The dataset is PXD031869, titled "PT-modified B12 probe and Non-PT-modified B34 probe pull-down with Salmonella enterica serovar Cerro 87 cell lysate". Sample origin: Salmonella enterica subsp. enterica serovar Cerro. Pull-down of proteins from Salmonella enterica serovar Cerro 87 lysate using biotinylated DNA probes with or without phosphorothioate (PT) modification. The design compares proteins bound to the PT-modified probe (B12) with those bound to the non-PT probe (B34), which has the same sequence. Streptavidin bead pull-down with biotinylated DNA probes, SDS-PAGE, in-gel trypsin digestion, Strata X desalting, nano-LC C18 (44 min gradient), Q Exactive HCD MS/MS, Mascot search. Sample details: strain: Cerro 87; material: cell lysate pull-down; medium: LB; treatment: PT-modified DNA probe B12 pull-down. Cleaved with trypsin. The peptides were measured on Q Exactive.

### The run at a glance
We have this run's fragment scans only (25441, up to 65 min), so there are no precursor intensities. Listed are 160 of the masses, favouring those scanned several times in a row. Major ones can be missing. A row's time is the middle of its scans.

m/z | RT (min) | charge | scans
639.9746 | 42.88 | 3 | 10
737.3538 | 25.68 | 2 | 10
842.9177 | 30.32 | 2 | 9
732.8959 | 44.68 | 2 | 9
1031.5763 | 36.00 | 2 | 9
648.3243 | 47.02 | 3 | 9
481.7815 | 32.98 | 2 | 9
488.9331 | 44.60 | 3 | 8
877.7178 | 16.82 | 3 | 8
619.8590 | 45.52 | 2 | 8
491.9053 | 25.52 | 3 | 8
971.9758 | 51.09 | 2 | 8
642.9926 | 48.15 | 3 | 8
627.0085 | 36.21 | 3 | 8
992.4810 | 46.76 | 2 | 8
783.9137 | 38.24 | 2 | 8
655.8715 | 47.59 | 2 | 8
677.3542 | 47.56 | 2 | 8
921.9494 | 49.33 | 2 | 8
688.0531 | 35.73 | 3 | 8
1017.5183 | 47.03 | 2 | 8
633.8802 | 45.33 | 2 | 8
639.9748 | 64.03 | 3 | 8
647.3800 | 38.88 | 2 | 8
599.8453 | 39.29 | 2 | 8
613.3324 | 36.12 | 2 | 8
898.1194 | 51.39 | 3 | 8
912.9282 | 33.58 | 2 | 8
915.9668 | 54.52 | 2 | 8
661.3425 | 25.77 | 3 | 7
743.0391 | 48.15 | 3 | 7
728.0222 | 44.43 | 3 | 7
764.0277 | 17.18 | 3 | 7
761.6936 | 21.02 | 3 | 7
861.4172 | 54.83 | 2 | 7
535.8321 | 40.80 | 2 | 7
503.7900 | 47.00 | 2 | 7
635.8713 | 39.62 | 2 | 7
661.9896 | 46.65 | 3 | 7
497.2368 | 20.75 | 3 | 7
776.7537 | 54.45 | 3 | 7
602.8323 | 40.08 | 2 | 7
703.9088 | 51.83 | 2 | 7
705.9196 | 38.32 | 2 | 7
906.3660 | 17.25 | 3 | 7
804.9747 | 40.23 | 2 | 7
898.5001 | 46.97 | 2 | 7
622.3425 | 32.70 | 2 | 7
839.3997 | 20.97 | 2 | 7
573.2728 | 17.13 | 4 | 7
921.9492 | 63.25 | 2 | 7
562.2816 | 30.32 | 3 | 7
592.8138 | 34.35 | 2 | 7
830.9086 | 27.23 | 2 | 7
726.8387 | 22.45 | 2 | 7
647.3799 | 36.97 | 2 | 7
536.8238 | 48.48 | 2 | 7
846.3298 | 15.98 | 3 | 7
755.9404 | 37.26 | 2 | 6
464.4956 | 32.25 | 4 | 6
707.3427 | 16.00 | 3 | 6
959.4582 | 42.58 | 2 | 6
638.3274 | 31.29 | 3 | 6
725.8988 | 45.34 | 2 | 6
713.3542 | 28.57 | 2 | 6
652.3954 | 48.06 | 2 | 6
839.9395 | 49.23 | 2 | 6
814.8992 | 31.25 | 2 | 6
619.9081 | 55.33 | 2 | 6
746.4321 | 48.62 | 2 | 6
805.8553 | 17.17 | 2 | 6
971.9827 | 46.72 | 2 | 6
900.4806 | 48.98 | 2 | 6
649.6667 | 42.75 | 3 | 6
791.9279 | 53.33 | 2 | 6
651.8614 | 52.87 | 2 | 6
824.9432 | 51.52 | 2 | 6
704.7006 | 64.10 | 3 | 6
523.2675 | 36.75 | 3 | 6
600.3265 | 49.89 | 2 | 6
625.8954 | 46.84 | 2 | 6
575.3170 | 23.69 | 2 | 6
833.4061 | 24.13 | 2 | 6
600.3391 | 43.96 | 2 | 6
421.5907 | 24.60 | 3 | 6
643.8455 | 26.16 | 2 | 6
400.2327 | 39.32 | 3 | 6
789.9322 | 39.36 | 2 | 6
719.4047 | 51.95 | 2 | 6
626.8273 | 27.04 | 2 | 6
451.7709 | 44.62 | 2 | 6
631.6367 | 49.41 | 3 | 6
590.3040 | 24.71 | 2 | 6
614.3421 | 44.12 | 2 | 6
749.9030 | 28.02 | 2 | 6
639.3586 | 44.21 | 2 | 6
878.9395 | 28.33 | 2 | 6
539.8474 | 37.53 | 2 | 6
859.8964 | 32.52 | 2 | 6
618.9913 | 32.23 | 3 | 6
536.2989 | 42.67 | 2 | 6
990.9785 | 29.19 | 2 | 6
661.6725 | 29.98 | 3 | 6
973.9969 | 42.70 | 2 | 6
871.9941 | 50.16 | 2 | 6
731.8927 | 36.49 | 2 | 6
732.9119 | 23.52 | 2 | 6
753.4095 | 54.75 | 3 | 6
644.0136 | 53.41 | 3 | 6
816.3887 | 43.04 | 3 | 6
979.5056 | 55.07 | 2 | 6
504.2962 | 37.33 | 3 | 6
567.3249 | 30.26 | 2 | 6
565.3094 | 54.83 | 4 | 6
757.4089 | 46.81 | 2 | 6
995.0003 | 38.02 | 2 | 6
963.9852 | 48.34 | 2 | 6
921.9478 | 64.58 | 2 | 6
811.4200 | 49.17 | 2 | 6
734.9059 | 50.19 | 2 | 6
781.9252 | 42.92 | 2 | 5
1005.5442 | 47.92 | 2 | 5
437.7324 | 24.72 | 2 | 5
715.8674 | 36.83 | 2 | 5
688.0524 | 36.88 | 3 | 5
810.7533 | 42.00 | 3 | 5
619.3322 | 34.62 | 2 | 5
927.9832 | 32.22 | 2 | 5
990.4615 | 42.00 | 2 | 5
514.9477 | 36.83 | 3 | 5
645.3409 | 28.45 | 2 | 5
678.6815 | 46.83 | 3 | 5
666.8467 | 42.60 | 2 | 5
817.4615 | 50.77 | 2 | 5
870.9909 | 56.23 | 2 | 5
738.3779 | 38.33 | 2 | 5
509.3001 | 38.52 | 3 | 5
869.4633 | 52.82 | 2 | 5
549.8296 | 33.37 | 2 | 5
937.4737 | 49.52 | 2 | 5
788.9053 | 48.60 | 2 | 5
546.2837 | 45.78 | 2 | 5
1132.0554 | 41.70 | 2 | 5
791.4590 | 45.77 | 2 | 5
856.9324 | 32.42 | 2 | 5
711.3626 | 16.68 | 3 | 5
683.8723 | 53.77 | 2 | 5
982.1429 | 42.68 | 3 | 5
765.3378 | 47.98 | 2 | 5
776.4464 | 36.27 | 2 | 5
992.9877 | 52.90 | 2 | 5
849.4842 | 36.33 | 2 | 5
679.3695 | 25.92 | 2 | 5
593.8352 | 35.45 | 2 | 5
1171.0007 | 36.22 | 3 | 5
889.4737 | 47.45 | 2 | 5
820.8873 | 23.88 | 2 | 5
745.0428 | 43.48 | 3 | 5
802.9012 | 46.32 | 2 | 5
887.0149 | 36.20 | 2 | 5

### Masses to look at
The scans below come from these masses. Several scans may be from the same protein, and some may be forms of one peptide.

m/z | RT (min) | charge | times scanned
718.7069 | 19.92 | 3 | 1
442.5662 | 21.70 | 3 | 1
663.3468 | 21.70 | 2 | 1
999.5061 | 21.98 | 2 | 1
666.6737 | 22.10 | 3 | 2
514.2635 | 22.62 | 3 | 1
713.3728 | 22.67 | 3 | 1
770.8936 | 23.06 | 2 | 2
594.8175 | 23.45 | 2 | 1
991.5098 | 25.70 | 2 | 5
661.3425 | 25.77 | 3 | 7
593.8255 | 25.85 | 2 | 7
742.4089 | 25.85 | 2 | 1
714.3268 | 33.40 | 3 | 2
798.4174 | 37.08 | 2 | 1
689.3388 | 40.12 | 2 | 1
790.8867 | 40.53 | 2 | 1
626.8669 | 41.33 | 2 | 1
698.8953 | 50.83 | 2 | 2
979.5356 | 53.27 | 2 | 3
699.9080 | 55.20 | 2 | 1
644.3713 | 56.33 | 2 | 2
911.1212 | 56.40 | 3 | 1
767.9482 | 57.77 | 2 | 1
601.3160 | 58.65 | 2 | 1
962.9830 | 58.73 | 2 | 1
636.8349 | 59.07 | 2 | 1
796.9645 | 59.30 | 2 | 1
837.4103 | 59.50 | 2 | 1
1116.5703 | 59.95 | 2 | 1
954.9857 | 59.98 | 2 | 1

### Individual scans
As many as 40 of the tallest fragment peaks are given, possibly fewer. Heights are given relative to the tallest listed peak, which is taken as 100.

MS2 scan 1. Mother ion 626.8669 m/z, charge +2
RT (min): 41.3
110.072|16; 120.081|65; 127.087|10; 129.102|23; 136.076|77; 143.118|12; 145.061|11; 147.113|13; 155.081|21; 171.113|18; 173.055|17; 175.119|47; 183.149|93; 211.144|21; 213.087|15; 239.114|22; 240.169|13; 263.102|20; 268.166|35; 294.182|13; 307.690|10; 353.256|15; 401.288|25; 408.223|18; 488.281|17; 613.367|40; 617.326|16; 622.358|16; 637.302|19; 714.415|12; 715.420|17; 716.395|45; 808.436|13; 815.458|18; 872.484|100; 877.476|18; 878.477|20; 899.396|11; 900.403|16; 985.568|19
Interpreted peaks: 872.484 (y8), 175.119 (y1), 716.395 (y6), 268.166 (b3), 985.568 (y9), 171.113 (b2), 815.458 (y7), 488.281 (y4), 617.326 (y5), 240.169 (a3), 143.118 (a2)
Candidates, best first:
1. LGPIGVVELAER | 99%
Further peaks fit a co-eluting peptide: THNQGVFDVYTPDILR/3 at m/z 625.65, with 239.114 (b2), 401.288 (y3), 613.367 (y5), 637.302 (b6), 714.415 (y6), 877.476 (y7), 899.396 (b8)

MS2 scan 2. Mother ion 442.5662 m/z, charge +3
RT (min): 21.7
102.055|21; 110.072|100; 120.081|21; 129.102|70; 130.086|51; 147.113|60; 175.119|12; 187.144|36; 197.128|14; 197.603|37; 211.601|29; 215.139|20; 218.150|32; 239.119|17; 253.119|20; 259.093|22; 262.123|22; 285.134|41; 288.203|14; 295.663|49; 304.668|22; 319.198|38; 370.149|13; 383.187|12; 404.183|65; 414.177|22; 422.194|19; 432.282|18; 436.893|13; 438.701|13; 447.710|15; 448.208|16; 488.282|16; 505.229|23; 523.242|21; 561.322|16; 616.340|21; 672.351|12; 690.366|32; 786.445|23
Interpreted peaks: 110.072 (imm(H)), 129.102 (y1-H2O), 404.183 (b3-H2O), 147.113 (y1), 130.086 (y1-NH3), 285.134 (b2), 319.198 (y3), 187.144 (int. TI-CO), 218.150 (y2), 690.366 (y6), 211.601 (b3^2+), 505.229 (b4-H2O), 259.093 (int. EE), 262.123 (b4^2+), 120.081 (imm(F)), 523.242 (b4), 102.055 (imm(E)), 253.119 (b4-H2O^2+), 215.139 (int. TI), 422.194 (b3), 432.282 (y4), 561.322 (y5), 448.208 (b7^2+ 13C), 447.710 (b7^2+), 197.128 (int. TI-H2O), 438.701 (b7-H2O^2+), 436.893 (prec-NH3^3+), 383.187 (b6^2+), 672.351 (y6-H2O)
Candidates, best first:
1. HFHTIEELTAK | 99%

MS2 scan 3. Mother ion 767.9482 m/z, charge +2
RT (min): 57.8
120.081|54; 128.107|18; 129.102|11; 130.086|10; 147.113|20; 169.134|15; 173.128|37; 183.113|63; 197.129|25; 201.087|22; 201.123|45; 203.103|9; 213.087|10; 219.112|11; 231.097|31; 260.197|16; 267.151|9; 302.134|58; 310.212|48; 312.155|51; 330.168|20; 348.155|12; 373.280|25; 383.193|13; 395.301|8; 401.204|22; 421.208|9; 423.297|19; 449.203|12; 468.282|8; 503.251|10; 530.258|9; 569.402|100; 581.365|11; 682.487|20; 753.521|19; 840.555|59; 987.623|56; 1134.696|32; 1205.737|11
Interpreted peaks: 569.402 (y5), 183.113 (b2-H2O), 840.555 (y8), 302.134 (int. TEA), 987.623 (y9), 120.081 (imm(F)), 312.155 (b3-H2O), 310.212 (int. LPV), 201.123 (b2), 173.128 (a2), 1134.696 (y10), 231.097 (int. TE), 373.280 (y3), 197.129 (int. PV), 201.087 (int. EA), 401.204 (b4), 147.113 (y1), 330.168 (b3), 682.487 (y6), 423.297 (int. LPVL), 753.521 (y7), 260.197 (y2), 169.134 (int. PV-CO), 383.193 (b4-H2O), 449.203 (int. TEAF), 348.155 (int. EAF), 1205.737 (y11), 219.112 (int. AF), 129.102 (y1-H2O), 130.086 (y1-NH3), 213.087 (int. TE-H2O), 203.103 (int. TE-CO), 530.258 (b5-H2O)
Candidates, best first:
1. VTEAFFSALPVLLK | 99%

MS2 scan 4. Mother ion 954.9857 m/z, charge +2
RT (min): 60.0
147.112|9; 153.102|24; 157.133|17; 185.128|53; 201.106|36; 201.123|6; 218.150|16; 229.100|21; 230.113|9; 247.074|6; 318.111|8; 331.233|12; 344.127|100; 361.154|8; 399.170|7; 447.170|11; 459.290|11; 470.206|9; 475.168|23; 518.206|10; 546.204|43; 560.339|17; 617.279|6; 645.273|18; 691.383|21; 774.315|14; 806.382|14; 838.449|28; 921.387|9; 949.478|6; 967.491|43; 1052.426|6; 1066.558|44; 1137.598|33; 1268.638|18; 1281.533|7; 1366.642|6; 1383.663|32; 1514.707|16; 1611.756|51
Interpreted peaks: 344.127 (int. PMD), 185.128 (b2), 1611.756 (y14), 1066.558 (y9), 546.204 (int. PMDMA), 967.491 (y8), 201.106 (int. PM-CO), 1137.598 (y10), 1383.663 (y12), 838.449 (y7), 475.168 (int. PMDM), 229.100 (int. PM), 691.383 (y6), 1268.638 (y11), 645.273 (int. PMDMAV), 157.133 (a2), 560.339 (y5), 218.150 (y2), 1514.707 (y13), 806.382 (y14^2+), 331.233 (y3), 459.290 (y4), 147.112 (y1), 230.113 (int. TQ), 318.111 (int. DMA), 361.154 (int. MTQ), 247.074 (int. MD), 201.123 (y2-NH3), 949.478 (y8-H2O), 1366.642 (y12-NH3)
Candidates, best first:
1. LAIPMDMAVEFMTQIAK | 99%

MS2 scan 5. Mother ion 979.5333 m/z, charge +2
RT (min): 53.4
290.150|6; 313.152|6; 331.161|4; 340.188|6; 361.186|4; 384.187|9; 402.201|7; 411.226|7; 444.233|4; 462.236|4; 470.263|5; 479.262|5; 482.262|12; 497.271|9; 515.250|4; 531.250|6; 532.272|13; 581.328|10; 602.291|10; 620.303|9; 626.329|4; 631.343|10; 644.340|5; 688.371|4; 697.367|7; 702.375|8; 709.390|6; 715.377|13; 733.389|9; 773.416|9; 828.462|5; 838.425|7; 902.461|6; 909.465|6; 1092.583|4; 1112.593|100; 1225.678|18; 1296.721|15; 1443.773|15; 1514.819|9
Interpreted peaks: none
Candidates, best first: none found

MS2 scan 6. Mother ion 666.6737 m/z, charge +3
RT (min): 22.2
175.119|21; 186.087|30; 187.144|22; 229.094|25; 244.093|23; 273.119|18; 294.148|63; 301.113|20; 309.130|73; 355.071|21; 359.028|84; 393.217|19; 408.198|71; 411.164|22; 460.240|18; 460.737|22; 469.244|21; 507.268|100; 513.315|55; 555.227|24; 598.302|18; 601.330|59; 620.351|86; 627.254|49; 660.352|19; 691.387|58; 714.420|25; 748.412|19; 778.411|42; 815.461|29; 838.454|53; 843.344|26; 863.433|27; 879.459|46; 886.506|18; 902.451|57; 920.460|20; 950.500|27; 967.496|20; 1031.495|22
Interpreted peaks: 507.268 (b5), 620.351 (b6), 309.130 (b3), 408.198 (b4), 294.148 (y2), 601.330 (y6-CH4SO), 691.387 (b7), 902.451 (b10-H2O), 879.459 (y8), 778.411 (y7), 186.087 (int. GQ), 815.461 (y8-CH4SO), 950.500 (y9), 863.433 (b9), 244.093 (int. AGD), 1031.495 (b11-NH3), 460.737 (b10^2+), 920.460 (b10), 301.113 (int. DGQ), 748.412 (b8), 393.217 (y3), 273.119 (int. GNT)
Candidates, best first:
1. NGHVVIAGDGQATLGNTVM[+15.9949]K | 99%

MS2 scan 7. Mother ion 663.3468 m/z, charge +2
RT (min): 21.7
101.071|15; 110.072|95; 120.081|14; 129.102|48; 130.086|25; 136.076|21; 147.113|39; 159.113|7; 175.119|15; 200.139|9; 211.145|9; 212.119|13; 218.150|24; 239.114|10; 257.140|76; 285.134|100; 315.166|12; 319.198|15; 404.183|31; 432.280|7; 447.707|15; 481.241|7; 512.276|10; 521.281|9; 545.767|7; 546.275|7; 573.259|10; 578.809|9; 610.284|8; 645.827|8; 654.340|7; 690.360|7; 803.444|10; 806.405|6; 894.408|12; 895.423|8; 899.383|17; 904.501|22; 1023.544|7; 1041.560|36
The same neutral mass as scan 2, in a different charge state and at about the same time. The peaks in common include that scan's b2, b7^2+, y1, y2, y3, y4 and y6.
Interpreted peaks: 285.134 (b2), 110.072 (imm(H)), 257.140 (a2), 129.102 (y1-H2O), 147.113 (y1), 1041.560 (y9), 404.183 (b3-H2O), 130.086 (y1-NH3), 218.150 (y2), 904.501 (y8), 447.707 (b7^2+), 319.198 (y3), 120.081 (imm(F)), 894.408 (b7), 239.114 (int. HT), 512.276 (y9-H2O^2+), 803.444 (y7), 521.281 (y9^2+), 200.139 (y2-H2O), 481.241 (int. HTIE), 654.340 (prec-H2O^2+), 432.280 (y4), 545.767 (b9-H2O^2+), 1023.544 (y9-H2O), 690.360 (y6)
Candidates, best first:
1. HFHTIEELTAK | 99%

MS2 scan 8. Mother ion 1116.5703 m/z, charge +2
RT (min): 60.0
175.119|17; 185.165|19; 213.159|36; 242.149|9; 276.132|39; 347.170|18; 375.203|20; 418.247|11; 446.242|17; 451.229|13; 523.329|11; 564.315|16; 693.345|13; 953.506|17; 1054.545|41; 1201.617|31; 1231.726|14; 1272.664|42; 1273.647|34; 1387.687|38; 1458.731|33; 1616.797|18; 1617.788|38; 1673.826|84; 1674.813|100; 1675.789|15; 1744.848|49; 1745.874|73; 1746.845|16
Interpreted peaks: 1673.826 (y15), 1744.848 (y16), 1272.664 (y10), 1054.545 (y8), 276.132 (int. AGF), 1387.687 (y11), 213.159 (b2), 1458.731 (y12), 1201.617 (y9), 185.165 (a2), 347.170 (int. AGFA), 1616.797 (y14), 953.506 (y7), 175.119 (y1), 564.315 (y4), 693.345 (y5), 451.229 (y3), 242.149 (int. IAG)
Candidates, best first:
1. VIAGFAGGTADAFTLFELFER | 99%

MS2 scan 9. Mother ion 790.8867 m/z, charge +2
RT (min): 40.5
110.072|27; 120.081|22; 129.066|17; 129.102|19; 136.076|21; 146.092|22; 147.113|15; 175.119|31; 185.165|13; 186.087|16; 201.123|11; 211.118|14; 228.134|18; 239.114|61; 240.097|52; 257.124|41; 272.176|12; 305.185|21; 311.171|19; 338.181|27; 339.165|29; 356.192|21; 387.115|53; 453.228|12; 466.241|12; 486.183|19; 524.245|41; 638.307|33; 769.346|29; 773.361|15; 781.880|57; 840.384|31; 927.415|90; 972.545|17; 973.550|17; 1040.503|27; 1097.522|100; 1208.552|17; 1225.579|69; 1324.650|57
Interpreted peaks: 1097.522 (y10), 927.415 (y8), 1225.579 (y11), 239.114 (b2-H2O), 1324.650 (y12), 781.880 (prec-H2O^2+), 240.097 (b2-NH3), 524.245 (b5-NH3), 257.124 (b2), 638.307 (y5), 175.119 (y1), 840.384 (y7), 339.165 (b3-NH3), 769.346 (y6), 338.181 (b3-H2O), 1040.503 (y9), 120.081 (imm(F)), 356.192 (b3), 228.134 (int. QV), 1208.552 (y11-NH3), 186.087 (int. QG), 453.228 (y3), 466.241 (b4-H2O), 201.123 (int. LS)
Candidates, best first:
1. QQVQGLSAMGQMFR | 99%

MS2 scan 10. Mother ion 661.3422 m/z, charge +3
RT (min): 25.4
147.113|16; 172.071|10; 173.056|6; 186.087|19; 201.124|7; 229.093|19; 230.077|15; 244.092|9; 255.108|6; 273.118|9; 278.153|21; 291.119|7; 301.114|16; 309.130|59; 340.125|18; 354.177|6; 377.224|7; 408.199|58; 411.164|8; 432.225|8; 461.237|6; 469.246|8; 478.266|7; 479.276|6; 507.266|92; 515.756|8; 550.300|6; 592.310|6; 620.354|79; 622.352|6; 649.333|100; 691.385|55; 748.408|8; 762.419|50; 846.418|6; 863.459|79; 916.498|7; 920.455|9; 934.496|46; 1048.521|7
Against scan 6, this peptide measures about 15.99 Da lighter. Recurring here: scan 6's b3, b4, b5, b6, b7, b8 and b10. Moved by the same mass: scan 6's y2 to 278.153, y3 to 377.224, y7 to 762.419, y8 to 863.459, y9 to 934.496.
Interpreted peaks: 649.333 (y6), 507.266 (b5), 863.459 (y8), 620.354 (b6), 309.130 (b3), 408.199 (b4), 691.385 (b7), 762.419 (y7), 934.496 (y9), 278.153 (y2), 186.087 (int. GQ), 301.114 (int. DGQ), 147.113 (y1), 230.077 (int. GDG), 172.071 (b2), 920.455 (b10), 244.092 (int. AGD), 273.118 (int. GNT), 515.756 (b11-H2O^2+), 748.408 (b8), 432.225 (b9^2+), 201.124 (int. TV), 916.498 (y9-H2O), 291.119 (b3-H2O), 478.266 (y4), 1048.521 (b11), 377.224 (y3), 592.310 (y5), 461.237 (y4-NH3), 173.056 (int. GD), 846.418 (b9-NH3), 255.108 (int. GNT-H2O)
Candidates, best first:
1. NGHVVIAGDGQATLGNTVMK | 99%

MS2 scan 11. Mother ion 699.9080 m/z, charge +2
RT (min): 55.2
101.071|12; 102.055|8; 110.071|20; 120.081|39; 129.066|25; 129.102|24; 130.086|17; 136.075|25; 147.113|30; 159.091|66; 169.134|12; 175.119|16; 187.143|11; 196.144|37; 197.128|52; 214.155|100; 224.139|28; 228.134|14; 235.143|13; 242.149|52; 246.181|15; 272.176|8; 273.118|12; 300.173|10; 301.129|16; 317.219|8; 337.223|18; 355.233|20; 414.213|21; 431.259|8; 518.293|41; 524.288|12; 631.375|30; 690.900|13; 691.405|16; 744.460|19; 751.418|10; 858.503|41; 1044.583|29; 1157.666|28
Interpreted peaks: 214.155 (a2), 159.091 (imm(W)), 242.149 (b2), 858.503 (y8), 518.293 (y5), 147.113 (y1), 631.375 (y6), 1044.583 (y9), 224.139 (b2-H2O), 1157.666 (y10), 129.102 (y1-H2O), 414.213 (int. LWN), 355.233 (b3), 744.460 (y7), 337.223 (b3-H2O), 130.086 (y1-NH3), 301.129 (int. WN), 691.405 (prec-H2O^2+ 13C), 246.181 (y2), 228.134 (int. NL), 690.900 (prec-H2O^2+), 101.071 (a1), 273.118 (int. SNA), 524.288 (b4-NH3), 300.173 (int. LW), 751.418 (b6-NH3), 272.176 (int. LW-CO), 431.259 (y4), 317.219 (y3)
Candidates, best first:
1. QILWNLISNAVK | 99%

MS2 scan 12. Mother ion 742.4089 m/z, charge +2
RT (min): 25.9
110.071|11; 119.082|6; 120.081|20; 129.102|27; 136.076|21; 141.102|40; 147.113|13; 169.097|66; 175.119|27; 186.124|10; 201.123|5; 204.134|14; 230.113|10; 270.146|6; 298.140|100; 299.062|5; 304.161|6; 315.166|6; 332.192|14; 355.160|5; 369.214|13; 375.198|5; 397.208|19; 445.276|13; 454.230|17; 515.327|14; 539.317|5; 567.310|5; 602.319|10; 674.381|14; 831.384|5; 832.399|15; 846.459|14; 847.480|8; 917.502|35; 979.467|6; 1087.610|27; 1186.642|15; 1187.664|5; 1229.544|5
Interpreted peaks: none
Candidates, best first: not identified

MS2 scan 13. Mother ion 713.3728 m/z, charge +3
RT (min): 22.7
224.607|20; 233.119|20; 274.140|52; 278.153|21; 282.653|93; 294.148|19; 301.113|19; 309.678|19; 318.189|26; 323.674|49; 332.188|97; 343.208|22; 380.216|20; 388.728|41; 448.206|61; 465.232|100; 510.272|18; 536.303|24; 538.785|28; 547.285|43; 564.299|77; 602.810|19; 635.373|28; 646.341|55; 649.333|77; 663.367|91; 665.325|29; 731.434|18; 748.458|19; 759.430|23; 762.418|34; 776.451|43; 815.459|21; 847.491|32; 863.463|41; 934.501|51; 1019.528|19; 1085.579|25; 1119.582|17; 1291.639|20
Relative to scan 10, this peptide measures about 156.09 Da heavier. Recurring here: that scan's y2, y6, y7, y8 and y9. Moved by the same mass: that scan's b3 to 465.232 (b4 here), b4 to 564.299 (b5 here), b5 to 663.367 (b6 here), b6 to 776.451 (b7 here), b7 to 847.491 (b8 here).
Interpreted peaks: 465.232 (b4), 332.188 (b6^2+), 282.653 (b5^2+), 663.367 (b6), 564.299 (b5), 649.333 (y6), 448.206 (b4-NH3), 646.341 (b6-NH3), 274.140 (b5-NH3^2+), 934.501 (y9), 323.674 (b6-NH3^2+), 776.451 (b7), 388.728 (b7^2+), 863.463 (y8), 762.418 (y7), 847.491 (b8), 538.785 (b11^2+), 635.373 (a6), 536.303 (a5), 759.430 (b7-NH3), 278.153 (y2), 233.119 (b4^2+), 380.216 (b7-NH3^2+), 1291.639 (y13), 224.607 (b4-NH3^2+), 748.458 (a7), 602.810 (b12^2+), 1019.528 (b10), 301.113 (int. DGQ), 510.272 (b10^2+), 1119.582 (y11)
Candidates, best first:
1. RNGHVVIAGDGQATLGNTVMK | 99%

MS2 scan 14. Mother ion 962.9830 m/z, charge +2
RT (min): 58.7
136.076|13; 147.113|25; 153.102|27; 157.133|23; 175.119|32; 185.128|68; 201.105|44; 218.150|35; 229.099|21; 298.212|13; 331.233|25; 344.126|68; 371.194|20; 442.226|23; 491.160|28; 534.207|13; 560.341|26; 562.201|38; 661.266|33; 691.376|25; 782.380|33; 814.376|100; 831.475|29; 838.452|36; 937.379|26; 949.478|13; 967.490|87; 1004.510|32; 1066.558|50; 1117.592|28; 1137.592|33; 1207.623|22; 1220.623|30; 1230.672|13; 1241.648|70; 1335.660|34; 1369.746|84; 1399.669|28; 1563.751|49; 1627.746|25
Against scan 4, the neutral mass is about 15.99 Da heavier. Recurring here: that scan's y2, y3, y5, y6, y7, y8, y9 and y10. Shifted by that mass, divided by the ion's charge: scan 4's y12 to 1399.669, y14 to 1627.746, y14^2+ to 814.376.
Interpreted peaks: 814.376 (y14^2+), 967.490 (y8), 344.126 (int. PMD), 185.128 (b2), 1066.558 (y9), 1563.751 (y14-CH4SO), 201.105 (int. PM-CO), 562.201 (int. PMDM[+15.9949]A), 838.452 (y7), 218.150 (y2), 1335.660 (y12-CH4SO), 782.380 (y14-CH4SO^2+), 661.266 (int. PMDM[+15.9949]AV), 1137.592 (y10), 491.160 (int. PMDM[+15.9949]), 1399.669 (y12), 560.341 (y5), 147.113 (y1), 1627.746 (y14), 691.376 (y6), 331.233 (y3), 157.133 (a2), 229.099 (int. PM), 298.212 (b3), 949.478 (y8-H2O)
Candidates, best first:
1. LAIPMDM[+15.9949]AVEFMTQIAK | 95%
2. LAIPM[+15.9949]DMAVEFMTQIAK | 5%

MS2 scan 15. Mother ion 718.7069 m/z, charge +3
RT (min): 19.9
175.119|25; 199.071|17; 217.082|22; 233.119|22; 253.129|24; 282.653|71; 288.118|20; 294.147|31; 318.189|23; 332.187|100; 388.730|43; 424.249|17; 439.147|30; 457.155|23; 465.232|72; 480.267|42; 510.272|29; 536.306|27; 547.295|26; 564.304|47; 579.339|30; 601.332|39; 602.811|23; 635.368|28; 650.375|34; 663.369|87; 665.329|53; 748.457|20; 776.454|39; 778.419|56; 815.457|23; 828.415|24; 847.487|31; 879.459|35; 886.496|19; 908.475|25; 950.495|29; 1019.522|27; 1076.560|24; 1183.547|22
Against scan 13, this peptide measures about 16.00 Da heavier. The peaks in common include scan 13's b5^2+, b6, b6^2+, b7, b7^2+, b8, b10^2+ and b12^2+. Moved by the same mass: scan 13's y2 to 294.147, y6 to 665.329, y7 to 778.419, y8 to 879.459, y9 to 950.495.
Interpreted peaks: 332.187 (b6^2+), 663.369 (b6), 465.232 (b4), 282.653 (b5^2+), 778.419 (y7), 665.329 (y6), 564.304 (b5), 388.730 (b7^2+), 601.332 (y6-CH4SO), 776.454 (b7), 879.459 (y8), 294.147 (y2), 847.487 (b8), 510.272 (b10^2+), 950.495 (y9), 536.306 (a5), 1076.560 (b11), 602.811 (b12^2+), 815.457 (y8-CH4SO), 233.119 (b4^2+), 748.457 (a7), 886.496 (b9-H2O), 424.249 (b8^2+)
Candidates, best first:
1. RNGHVVIAGDGQATLGNTVM[+15.9949]K | 99%

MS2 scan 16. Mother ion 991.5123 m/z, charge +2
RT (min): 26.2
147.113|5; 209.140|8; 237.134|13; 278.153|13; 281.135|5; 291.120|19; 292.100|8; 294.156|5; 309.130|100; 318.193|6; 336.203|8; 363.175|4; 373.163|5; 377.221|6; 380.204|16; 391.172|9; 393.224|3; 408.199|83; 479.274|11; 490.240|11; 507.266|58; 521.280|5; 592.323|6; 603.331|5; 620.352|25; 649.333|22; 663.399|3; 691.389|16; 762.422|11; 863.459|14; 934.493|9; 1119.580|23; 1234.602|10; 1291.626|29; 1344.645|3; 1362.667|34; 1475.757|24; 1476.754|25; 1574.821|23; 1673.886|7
The same neutral mass as scan 10, at another charge. Recurring here: that scan's b7, y1, y2, y3, y6, y7, y8 and y9.
Interpreted peaks: 309.130 (b3), 408.199 (b4), 507.266 (b5), 1362.667 (y14), 1291.626 (y13), 620.352 (b6), 1476.754 (y15 13C), 1475.757 (y15), 1574.821 (y16), 1119.580 (y11), 649.333 (y6), 291.120 (b3-H2O), 380.204 (a4), 691.389 (b7), 863.459 (y8), 278.153 (y2), 237.134 (int. HV), 479.274 (a5), 490.240 (b5-NH3), 762.422 (y7), 1234.602 (y12), 934.493 (y9), 391.172 (b4-NH3), 336.203 (int. HVV), 292.100 (b3-NH3), 209.140 (int. HV-CO), 1673.886 (y17), 377.221 (y3), 281.135 (a3), 294.156 (int. GHV), 147.113 (y1), 393.224 (int. GHVV), 1344.645 (y14-H2O)
Candidates, best first:
1. NGHVVIAGDGQATLGNTVMK | 99%

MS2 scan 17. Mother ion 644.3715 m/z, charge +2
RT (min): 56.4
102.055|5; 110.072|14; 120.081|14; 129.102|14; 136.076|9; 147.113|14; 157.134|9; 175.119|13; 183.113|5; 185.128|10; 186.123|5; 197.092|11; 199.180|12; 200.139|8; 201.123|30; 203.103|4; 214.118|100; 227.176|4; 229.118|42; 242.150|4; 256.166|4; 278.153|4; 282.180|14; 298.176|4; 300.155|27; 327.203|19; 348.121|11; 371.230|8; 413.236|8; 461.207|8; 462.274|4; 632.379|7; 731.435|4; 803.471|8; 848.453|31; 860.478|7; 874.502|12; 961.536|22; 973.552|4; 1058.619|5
Interpreted peaks: 214.118 (b2), 848.453 (y7), 201.123 (int. LS), 961.536 (y8), 327.203 (b3), 129.102 (y1-H2O), 147.113 (y1), 199.180 (int. IL-CO), 197.092 (b2-NH3), 348.121 (int. SEM), 371.230 (y3-NH3), 461.207 (int. LSEM), 632.379 (y5), 186.123 (a2), 102.055 (imm(E)), 183.113 (int. LS-H2O), 227.176 (int. IL), 242.150 (int. LQ)
Candidates, best first:
1. VNILSEMLQLK | 99%

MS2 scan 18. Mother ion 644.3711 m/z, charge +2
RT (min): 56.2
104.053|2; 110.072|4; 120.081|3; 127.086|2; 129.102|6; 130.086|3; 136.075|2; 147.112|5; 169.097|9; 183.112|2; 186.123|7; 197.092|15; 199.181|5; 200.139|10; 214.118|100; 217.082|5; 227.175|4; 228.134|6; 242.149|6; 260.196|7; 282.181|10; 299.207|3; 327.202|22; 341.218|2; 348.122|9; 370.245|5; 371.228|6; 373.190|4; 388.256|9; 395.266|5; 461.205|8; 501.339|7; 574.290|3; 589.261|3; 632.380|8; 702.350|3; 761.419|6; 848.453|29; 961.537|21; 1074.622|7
Same precursor as scan 17 and at about the same time. The peaks in common include scan 17's b2, b3, y1, y5, y7 and y8.
Interpreted peaks: 214.118 (b2), 848.453 (y7), 327.202 (b3), 961.537 (y8), 197.092 (b2-NH3), 200.139 (int. NI-CO), 348.122 (int. SEM), 388.256 (y3), 461.205 (int. LSEM), 632.380 (y5), 260.196 (y2), 501.339 (y4), 1074.622 (y9), 186.123 (a2), 371.228 (y3-NH3), 761.419 (y6), 129.102 (y1-H2O), 242.149 (int. LQ), 228.134 (int. NI), 147.112 (y1), 217.082 (int. SE), 370.245 (y3-H2O), 199.181 (int. IL-CO), 227.175 (int. IL), 373.190 (int. MLQ), 130.086 (y1-NH3), 299.207 (a3), 341.218 (int. NIL), 104.053 (imm(M))
Candidates, best first:
1. VNILSEMLQLK | 99%

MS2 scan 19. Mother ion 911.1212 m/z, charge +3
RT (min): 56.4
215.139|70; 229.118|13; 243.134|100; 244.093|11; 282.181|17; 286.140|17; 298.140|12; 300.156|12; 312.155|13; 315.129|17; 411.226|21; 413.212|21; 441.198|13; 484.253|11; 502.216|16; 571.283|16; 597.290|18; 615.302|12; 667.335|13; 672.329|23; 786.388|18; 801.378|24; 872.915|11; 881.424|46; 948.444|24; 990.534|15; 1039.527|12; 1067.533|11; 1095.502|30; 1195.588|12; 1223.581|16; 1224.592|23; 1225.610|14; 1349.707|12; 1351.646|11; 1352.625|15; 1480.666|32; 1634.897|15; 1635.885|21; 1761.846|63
Interpreted peaks: 243.134 (b2), 215.139 (a2), 1761.846 (y15), 881.424 (y15^2+), 1480.666 (y12), 1095.502 (y9), 948.444 (y8), 801.378 (y7), 672.329 (y6), 1224.592 (y10 13C), 411.226 (int. PAIE), 413.212 (y3), 786.388 (b7), 282.181 (int. ALP), 286.140 (y5^2+), 571.283 (y5), 1223.581 (y10), 229.118 (int. ID), 300.156 (int. DAL), 872.915 (y15-NH3^2+), 484.253 (y4), 1351.646 (y11)
Candidates, best first:
1. IEIDTVDALPAIEQQFFETSAHEK | 99%

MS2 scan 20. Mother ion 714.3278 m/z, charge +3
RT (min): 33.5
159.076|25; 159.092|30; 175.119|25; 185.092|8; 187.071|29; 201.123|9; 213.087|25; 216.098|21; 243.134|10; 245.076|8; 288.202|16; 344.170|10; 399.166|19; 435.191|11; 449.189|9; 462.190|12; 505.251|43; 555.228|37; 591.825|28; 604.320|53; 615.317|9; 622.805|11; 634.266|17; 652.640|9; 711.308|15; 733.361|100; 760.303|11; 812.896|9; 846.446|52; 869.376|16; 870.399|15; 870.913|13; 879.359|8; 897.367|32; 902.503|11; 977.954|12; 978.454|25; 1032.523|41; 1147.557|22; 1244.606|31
Interpreted peaks: none
Candidates, best first: none found

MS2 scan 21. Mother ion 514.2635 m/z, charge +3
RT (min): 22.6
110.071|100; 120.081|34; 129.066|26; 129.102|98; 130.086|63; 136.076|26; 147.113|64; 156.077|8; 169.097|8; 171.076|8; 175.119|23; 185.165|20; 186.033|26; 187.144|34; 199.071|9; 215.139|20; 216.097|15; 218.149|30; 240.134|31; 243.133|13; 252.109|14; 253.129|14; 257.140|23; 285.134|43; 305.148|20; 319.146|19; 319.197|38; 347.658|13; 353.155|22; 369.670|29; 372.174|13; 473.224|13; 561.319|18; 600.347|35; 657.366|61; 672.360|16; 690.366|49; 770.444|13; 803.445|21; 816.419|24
Compared with scan 7, this peptide measures about 215.09 Da heavier. The peaks in common include that scan's y1, y2, y3, y6 and y7.
Interpreted peaks: 110.071 (imm(H)), 129.102 (y1-H2O), 147.113 (y1), 130.086 (y1-NH3), 690.366 (y6), 285.134 (int. HF), 319.197 (y3), 120.081 (imm(F)), 187.144 (int. TI-CO), 218.149 (y2), 369.670 (b6^2+), 257.140 (int. HF-CO), 353.155 (b3), 803.445 (y7), 215.139 (int. TI), 319.146 (b5^2+), 561.319 (y5), 672.360 (y6-H2O), 216.097 (b2), 252.109 (int. NH), 243.133 (int. IE), 473.224 (int. TIEE), 372.174 (int. IEE), 199.071 (b2-NH3)
Candidates, best first:
1. TNHFHTIEELTAK | 99%

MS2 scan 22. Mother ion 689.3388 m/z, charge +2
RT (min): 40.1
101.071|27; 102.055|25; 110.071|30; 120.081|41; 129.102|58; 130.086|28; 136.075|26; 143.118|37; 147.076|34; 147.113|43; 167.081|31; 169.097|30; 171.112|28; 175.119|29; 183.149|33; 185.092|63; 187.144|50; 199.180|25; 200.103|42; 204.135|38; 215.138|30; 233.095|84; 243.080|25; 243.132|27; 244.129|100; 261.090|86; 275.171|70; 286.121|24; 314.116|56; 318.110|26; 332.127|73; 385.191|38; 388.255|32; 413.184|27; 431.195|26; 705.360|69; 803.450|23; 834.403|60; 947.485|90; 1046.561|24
Interpreted peaks: 947.485 (y9), 261.090 (b2), 233.095 (a2), 332.127 (b3), 275.171 (y3), 705.360 (y7), 834.403 (y8), 129.102 (y1-H2O), 314.116 (b3-H2O), 147.113 (y1), 204.135 (y2), 143.118 (int. AV-CO), 388.255 (y4), 215.138 (int. LE-CO), 130.086 (y1-NH3), 171.112 (int. AV), 413.184 (b4-H2O), 243.132 (int. LE), 431.195 (b4), 318.110 (int. EGM), 102.055 (a1), 243.080 (b2-H2O), 1046.561 (y10)
Candidates, best first:
1. EMAVLEGMEIAGK | 99%

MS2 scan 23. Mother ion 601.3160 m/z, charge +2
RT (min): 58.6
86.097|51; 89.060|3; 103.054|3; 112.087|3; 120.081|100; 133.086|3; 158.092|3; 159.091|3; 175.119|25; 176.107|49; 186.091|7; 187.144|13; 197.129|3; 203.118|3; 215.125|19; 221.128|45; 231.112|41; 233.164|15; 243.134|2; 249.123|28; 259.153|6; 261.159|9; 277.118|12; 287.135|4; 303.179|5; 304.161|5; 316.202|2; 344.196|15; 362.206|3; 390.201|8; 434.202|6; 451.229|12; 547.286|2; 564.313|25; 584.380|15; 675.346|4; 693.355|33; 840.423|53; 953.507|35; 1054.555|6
Compared with scan 8, this peptide measures about 1030.51 Da lighter. Recurring here: that scan's y1, y3, y4, y5, y7 and y8.
Interpreted peaks: 120.081 (imm(F)), 840.423 (y6), 86.097 (imm(L/I)), 221.128 (a2), 231.112 (b2-H2O), 953.507 (y7), 693.355 (y5), 249.123 (b2), 564.313 (y4), 175.119 (y1), 344.196 (b3-H2O), 233.164 (int. LF-CO), 277.118 (int. FE), 451.229 (y3), 261.159 (int. LF), 390.201 (int. LFE), 434.202 (y3-NH3), 1054.555 (y8), 304.161 (y2), 675.346 (y5-H2O), 287.135 (y2-NH3), 362.206 (b3), 158.092 (y1-NH3), 112.087 (imm(R-NH3)), 547.286 (y4-NH3), 243.134 (int. EL)
Candidates, best first:
1. FTLFELFER | 99%

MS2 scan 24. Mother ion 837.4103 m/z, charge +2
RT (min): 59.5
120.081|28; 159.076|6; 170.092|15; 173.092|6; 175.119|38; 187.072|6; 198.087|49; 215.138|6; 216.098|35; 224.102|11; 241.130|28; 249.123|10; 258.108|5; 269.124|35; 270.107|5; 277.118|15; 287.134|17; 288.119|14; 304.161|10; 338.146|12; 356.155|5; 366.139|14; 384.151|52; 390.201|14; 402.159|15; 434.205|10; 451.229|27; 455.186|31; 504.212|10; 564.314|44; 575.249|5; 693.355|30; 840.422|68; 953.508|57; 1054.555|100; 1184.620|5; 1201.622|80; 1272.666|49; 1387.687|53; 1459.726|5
Compared with scan 23, the neutral mass is about 472.19 Da heavier. Recurring here: scan 23's y1, y2, y3, y4, y5, y6, y7 and y8.
Interpreted peaks: 1054.555 (y8), 1201.622 (y9), 840.422 (y6), 953.508 (y7), 1387.687 (y11), 384.151 (b5-H2O), 1272.666 (y10), 198.087 (b3-H2O), 564.314 (y4), 175.119 (y1), 216.098 (b3), 269.124 (b4-H2O), 455.186 (b6-H2O), 693.355 (y5), 120.081 (imm(F)), 451.229 (y3), 287.134 (b4), 277.118 (int. FE), 402.159 (b5), 288.119 (int. TAD), 390.201 (int. LFE), 304.161 (y2), 249.123 (int. FT), 434.205 (y3-NH3), 173.092 (int. TA), 187.072 (int. AD), 215.138 (int. TL), 159.076 (int. GT), 270.107 (int. TAD-H2O), 258.108 (int. ADA)
Candidates, best first:
1. GGTADAFTLFELFER | 99%

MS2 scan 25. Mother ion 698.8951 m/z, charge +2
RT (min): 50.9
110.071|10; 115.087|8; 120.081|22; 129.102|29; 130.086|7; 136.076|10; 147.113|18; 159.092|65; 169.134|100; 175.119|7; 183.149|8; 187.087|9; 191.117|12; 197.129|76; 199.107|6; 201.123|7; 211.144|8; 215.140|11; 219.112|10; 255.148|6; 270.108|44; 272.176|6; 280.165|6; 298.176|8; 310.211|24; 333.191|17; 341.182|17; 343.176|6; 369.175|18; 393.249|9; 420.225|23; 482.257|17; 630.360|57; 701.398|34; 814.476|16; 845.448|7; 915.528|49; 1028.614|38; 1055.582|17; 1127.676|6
Interpreted peaks: 169.134 (int. PV-CO), 197.129 (int. PV), 159.092 (imm(W)), 630.360 (y5), 915.528 (y8), 270.108 (b3), 1028.614 (y9), 701.398 (y6), 129.102 (y1-H2O), 310.211 (int. PVL), 420.225 (y3), 369.175 (b4), 147.113 (y1), 341.182 (a4), 482.257 (b5), 333.191 (y2), 814.476 (y7), 215.140 (int. LT), 183.149 (int. PL-CO), 298.176 (int. PLS), 211.144 (int. PL), 130.086 (y1-NH3), 201.123 (int. LS), 280.165 (int. PLS-H2O), 1127.676 (y10)
Candidates, best first:
1. GDPVLTLAPLSWK | 99%

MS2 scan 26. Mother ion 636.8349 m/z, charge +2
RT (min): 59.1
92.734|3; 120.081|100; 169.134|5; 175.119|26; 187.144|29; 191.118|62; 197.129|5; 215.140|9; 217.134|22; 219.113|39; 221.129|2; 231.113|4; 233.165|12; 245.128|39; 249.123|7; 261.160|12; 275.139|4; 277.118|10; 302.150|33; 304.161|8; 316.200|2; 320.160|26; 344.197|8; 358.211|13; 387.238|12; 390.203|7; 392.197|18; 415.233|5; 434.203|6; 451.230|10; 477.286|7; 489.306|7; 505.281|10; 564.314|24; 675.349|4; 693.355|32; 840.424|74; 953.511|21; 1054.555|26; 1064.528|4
Compared with scan 23, the neutral mass is about 71.04 Da heavier. Recurring here: that scan's y1, y2, y3, y4, y5, y6, y7 and y8. Shifted by that mass: scan 23's b2 to 320.160 (b3 here).
Interpreted peaks: 120.081 (imm(F)), 840.424 (y6), 191.118 (a2), 219.113 (b2), 302.150 (b3-H2O), 693.355 (y5), 187.144 (int. TL-CO), 175.119 (y1), 320.160 (b3), 1054.555 (y8), 564.314 (y4), 953.511 (y7), 233.165 (int. LF-CO), 261.160 (int. LF), 277.118 (int. FE), 451.230 (y3), 215.140 (int. TL), 304.161 (y2), 249.123 (int. FT), 390.203 (int. LFE), 434.203 (y3-NH3), 197.129 (int. TL-H2O), 415.233 (b4-H2O), 231.113 (int. FT-H2O), 675.349 (y5-H2O), 221.129 (int. FT-CO)
Candidates, best first:
1. AFTLFELFER | 99%

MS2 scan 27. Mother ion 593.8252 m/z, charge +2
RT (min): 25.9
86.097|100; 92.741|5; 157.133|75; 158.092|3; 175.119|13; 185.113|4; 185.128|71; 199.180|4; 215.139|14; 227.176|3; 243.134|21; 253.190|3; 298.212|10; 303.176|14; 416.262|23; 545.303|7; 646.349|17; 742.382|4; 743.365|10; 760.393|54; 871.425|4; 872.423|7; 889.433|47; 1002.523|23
Interpreted peaks: 86.097 (imm(L/I)), 157.133 (a2), 185.128 (b2), 760.393 (y7), 889.433 (y8), 416.262 (y4), 1002.523 (y9), 243.134 (int. LE), 646.349 (y6), 215.139 (int. LE-CO), 303.176 (y3), 175.119 (y1), 298.212 (b3), 743.365 (y7-NH3), 545.303 (y5), 871.425 (y8-H2O), 742.382 (y7-H2O), 199.180 (int. LL-CO), 227.176 (int. LL), 158.092 (y1-NH3)
Candidates, best first:
1. ALLENTELGAR | 99%

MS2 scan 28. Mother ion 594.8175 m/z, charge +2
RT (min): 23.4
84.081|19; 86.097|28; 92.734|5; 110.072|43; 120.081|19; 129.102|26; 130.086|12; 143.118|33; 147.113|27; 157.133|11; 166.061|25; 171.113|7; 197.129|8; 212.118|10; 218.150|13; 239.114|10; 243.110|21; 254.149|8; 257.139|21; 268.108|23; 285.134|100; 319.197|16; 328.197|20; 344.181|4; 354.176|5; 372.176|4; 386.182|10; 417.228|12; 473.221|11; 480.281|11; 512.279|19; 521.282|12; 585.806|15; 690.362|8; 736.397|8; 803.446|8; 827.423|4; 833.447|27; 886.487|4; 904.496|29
Against scan 2, the neutral mass is about 137.06 Da lighter. The peaks in common include that scan's y1, y2, y3 and y6. Shifted by that mass: scan 2's b3 to 285.134 (b2 here), b4 to 386.182 (b3 here).
Interpreted peaks: 285.134 (b2), 110.072 (imm(H)), 904.496 (y8), 86.097 (imm(L/I)), 147.113 (y1), 129.102 (y1-H2O), 257.139 (a2), 120.081 (imm(F)), 84.081 (imm(K-NH3)), 512.279 (y9-H2O^2+), 319.197 (y3), 585.806 (prec-H2O^2+), 218.150 (y2), 130.086 (y1-NH3), 521.282 (y9^2+), 473.221 (int. TIEE), 386.182 (b3), 239.114 (int. HT), 690.362 (y6), 803.446 (y7), 886.487 (y8-H2O), 372.176 (int. IEE), 344.181 (int. TIE)
Candidates, best first:
1. FHTIEELTAK | 99%

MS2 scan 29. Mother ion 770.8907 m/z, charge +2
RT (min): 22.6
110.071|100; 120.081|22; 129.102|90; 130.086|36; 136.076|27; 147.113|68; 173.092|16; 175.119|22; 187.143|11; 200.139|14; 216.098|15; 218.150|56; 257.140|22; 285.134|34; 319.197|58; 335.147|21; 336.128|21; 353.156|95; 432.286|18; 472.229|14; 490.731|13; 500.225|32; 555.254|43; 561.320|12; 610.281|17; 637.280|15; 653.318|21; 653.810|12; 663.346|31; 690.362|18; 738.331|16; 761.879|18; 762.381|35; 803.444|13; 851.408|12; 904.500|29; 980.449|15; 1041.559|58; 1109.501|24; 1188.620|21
The same neutral mass as scan 21, at another charge and at about the same time. Shared peaks include that scan's b2, b3, y1, y2, y3, y5, y6 and y7.
Interpreted peaks: 110.071 (imm(H)), 353.156 (b3), 129.102 (y1-H2O), 147.113 (y1), 1041.559 (y9), 319.197 (y3), 218.150 (y2), 555.254 (b9^2+), 130.086 (y1-NH3), 762.381 (prec-NH3^2+), 285.134 (int. HF), 500.225 (b4), 663.346 (y11^2+), 904.500 (y8), 1109.501 (b9), 120.081 (imm(F)), 257.140 (int. HF-CO), 335.147 (b3-H2O), 1188.620 (y10), 653.318 (b11-H2O^2+), 336.128 (b3-NH3), 432.286 (y4), 761.879 (prec-H2O^2+), 690.362 (y6), 738.331 (b6), 173.092 (int. TA), 637.280 (b5), 216.098 (b2), 980.449 (b8), 472.229 (a4), 200.139 (y2-H2O), 490.731 (b8^2+), 803.444 (y7), 561.320 (y5), 653.810 (b11-NH3^2+), 851.408 (b7)
Candidates, best first:
1. TNHFHTIEELTAK | 99%

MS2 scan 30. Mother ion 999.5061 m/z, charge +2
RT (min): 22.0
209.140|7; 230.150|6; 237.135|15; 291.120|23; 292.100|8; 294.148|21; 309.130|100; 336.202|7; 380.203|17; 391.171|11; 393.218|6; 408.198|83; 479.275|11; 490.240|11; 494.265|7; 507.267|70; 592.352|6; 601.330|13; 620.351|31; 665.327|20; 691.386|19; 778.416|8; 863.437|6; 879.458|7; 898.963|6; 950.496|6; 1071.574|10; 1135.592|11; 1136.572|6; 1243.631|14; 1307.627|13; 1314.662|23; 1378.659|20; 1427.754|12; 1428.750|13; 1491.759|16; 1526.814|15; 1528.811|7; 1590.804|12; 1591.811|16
Same neutral mass as scan 6, in a different charge state and at about the same time. Recurring here: scan 6's b6, b7, b9, y2, y3, y7, y8 and y9.
Interpreted peaks: 309.130 (b3), 408.198 (b4), 507.267 (b5), 620.351 (b6), 1314.662 (y14-CH4SO), 291.120 (b3-H2O), 294.148 (y2), 665.327 (y6), 1378.659 (y14), 691.386 (b7), 380.203 (a4), 1491.759 (y15), 1591.811 (y16 13C), 237.135 (int. HV), 1526.814 (y16-CH4SO), 1243.631 (y13-CH4SO), 1428.750 (y15-CH4SO 13C), 1307.627 (y13), 601.330 (y6-CH4SO), 1427.754 (y15-CH4SO), 1590.804 (y16), 391.171 (b4-NH3), 490.240 (b5-NH3), 479.275 (a5), 1071.574 (y11-CH4SO), 778.416 (y7), 292.100 (b3-NH3), 336.202 (int. HVV), 494.265 (y4), 209.140 (int. HV-CO), 879.458 (y8), 592.352 (a6), 863.437 (b9), 393.218 (y3), 230.150 (y2-CH4SO), 950.496 (y9)
Candidates, best first:
1. NGHVVIAGDGQATLGNTVM[+15.9949]K | 99%

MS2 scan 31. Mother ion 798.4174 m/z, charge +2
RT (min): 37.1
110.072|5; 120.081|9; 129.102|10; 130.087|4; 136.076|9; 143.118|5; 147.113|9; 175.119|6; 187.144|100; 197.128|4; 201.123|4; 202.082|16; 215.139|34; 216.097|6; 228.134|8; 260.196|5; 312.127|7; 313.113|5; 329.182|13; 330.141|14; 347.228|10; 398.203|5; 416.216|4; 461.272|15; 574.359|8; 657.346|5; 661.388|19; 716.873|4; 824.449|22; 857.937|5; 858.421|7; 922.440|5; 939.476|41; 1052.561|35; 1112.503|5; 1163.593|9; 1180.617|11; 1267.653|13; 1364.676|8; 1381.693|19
Interpreted peaks: 187.144 (a2), 939.476 (y8), 1052.561 (y9), 215.139 (b2), 824.449 (y7), 1381.693 (y12), 661.388 (y6), 202.082 (int. NS), 461.272 (y4), 330.141 (int. NSQ), 1267.653 (y11), 329.182 (b3), 1180.617 (y10), 347.228 (y3), 129.102 (y1-H2O), 147.113 (y1), 136.076 (imm(Y)), 1163.593 (y10-NH3), 574.359 (y5), 1364.676 (y12-NH3), 228.134 (int. IN), 312.127 (int. NSQ-H2O), 216.097 (int. SQ), 260.196 (y2), 398.203 (b4-H2O), 416.216 (b4), 201.123 (int. SL), 130.087 (y1-NH3), 197.128 (b2-H2O)
Candidates, best first:
1. TINSQLDYSLNSLK | 99%

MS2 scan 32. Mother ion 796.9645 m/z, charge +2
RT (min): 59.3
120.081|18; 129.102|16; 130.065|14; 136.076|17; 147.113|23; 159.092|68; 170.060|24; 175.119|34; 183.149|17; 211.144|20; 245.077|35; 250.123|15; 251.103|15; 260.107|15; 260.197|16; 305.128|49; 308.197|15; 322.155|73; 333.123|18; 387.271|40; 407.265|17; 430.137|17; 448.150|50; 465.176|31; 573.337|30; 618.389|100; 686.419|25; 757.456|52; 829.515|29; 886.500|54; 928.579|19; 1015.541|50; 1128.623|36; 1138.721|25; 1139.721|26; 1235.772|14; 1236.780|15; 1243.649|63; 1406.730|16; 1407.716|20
Interpreted peaks: 618.389 (y12^2+), 245.077 (b2), 829.515 (y8), 1139.721 (y11 13C), 1138.721 (y11), 147.113 (y1), 928.579 (y9), 407.265 (int. PPLV), 129.102 (y1-H2O), 260.197 (y2), 1236.780 (y12 13C), 308.197 (int. LPP), 1235.772 (y12)
Candidates, best first:
1. EDLPPLVALTANVLK | 99%
Further peaks fit a co-eluting peptide: WYDLEEALADVIR/2 at m/z 796.90, with 175.119 (y1), 387.271 (y3), 465.176 (b3), 573.337 (y5), 686.419 (y6), 757.456 (y7), 886.500 (y8), 1015.541 (y9), 1128.623 (y10), 1243.649 (y11)

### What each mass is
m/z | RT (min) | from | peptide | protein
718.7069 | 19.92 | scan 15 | RNGHVVIAGDGQATLGNTVM[+15.9949]K | hslV
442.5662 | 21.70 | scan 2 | HFHTIEELTAK | hslV
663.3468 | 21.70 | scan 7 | HFHTIEELTAK | hslV
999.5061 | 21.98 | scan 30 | NGHVVIAGDGQATLGNTVM[+15.9949]K | hslV
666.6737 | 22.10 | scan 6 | NGHVVIAGDGQATLGNTVM[+15.9949]K | hslV
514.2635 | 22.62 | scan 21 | TNHFHTIEELTAK | hslV
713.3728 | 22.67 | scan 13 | RNGHVVIAGDGQATLGNTVMK | hslV
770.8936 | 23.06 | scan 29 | TNHFHTIEELTAK | hslV
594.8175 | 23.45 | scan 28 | FHTIEELTAK | hslV
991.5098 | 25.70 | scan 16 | NGHVVIAGDGQATLGNTVMK | hslV
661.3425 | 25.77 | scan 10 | NGHVVIAGDGQATLGNTVMK | hslV
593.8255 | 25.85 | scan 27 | ALLENTELGAR | hslV
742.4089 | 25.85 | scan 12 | not assigned | -
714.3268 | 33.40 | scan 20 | not assigned | -
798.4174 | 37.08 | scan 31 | TINSQLDYSLNSLK | DUF945 domain-containing protein (A0A2T9QEQ6)
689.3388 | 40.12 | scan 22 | EMAVLEGMEIAGK | DUF945 domain-containing protein (A0A2T9QEQ6)
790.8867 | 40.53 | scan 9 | QQVQGLSAMGQMFR | DUF945 domain-containing protein (A0A2T9QEQ6)
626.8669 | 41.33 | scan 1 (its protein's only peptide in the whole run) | LGPIGVVELAER | MarR family transcriptional regulator (A0A2T9QF06) (rests on one peptide)
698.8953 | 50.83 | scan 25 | GDPVLTLAPLSWK | DUF945 domain-containing protein (A0A2T9QEQ6)
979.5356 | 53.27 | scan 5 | not assigned | -
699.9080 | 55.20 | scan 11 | QILWNLISNAVK | arcB
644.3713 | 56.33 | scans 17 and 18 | VNILSEMLQLK | dbpA
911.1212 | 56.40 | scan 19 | IEIDTVDALPAIEQQFFETSAHEK | dbpA
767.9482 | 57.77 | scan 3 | VTEAFFSALPVLLK | DUF945 domain-containing protein (A0A2T9QEQ6)
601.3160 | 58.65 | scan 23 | FTLFELFER | hslV
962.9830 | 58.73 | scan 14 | LAIPMDM[+15.9949]AVEFMTQIAK (site uncertain) | DUF945 domain-containing protein (A0A2T9QEQ6)
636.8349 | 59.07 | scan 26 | AFTLFELFER | hslV
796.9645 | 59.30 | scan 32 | EDLPPLVALTANVLK | arcB
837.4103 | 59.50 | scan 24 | GGTADAFTLFELFER | hslV
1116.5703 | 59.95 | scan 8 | VIAGFAGGTADAFTLFELFER | hslV
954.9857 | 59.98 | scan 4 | LAIPMDMAVEFMTQIAK | DUF945 domain-containing protein (A0A2T9QEQ6)

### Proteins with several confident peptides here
- Scans 2, 6, 7, 8, 10, 13, 15, 16, 21, 23, 24, 26, 27, 28, 29 and 30: 10 peptides of ATP-dependent protease subunit HslV (hslV, P0A271). These scans cover residues 9-29, 43-63, 136-146 and 163-175 of its 176 residues.
- Scans 3, 4, 9, 14, 22, 25 and 31: 6 peptides of DUF945 domain-containing protein (A6E75_20955, A0A2T9QEQ6). These scans cover residues 250-262, 271-284, 338-364, 406-422 and 437-450 of its 502 residues.
- Scans 11 and 32: 2 peptides of Aerobic respiration control sensor protein (arcB, A0A2T9Q7M4). These scans cover residues 401-412 and 598-612 of its 778 residues.
- Scans 17, 18 and 19: 2 peptides of ATP-dependent RNA helicase DbpA (dbpA, A0A2T9QF51). These scans cover residues 205-228 and 353-363 of its 457 residues.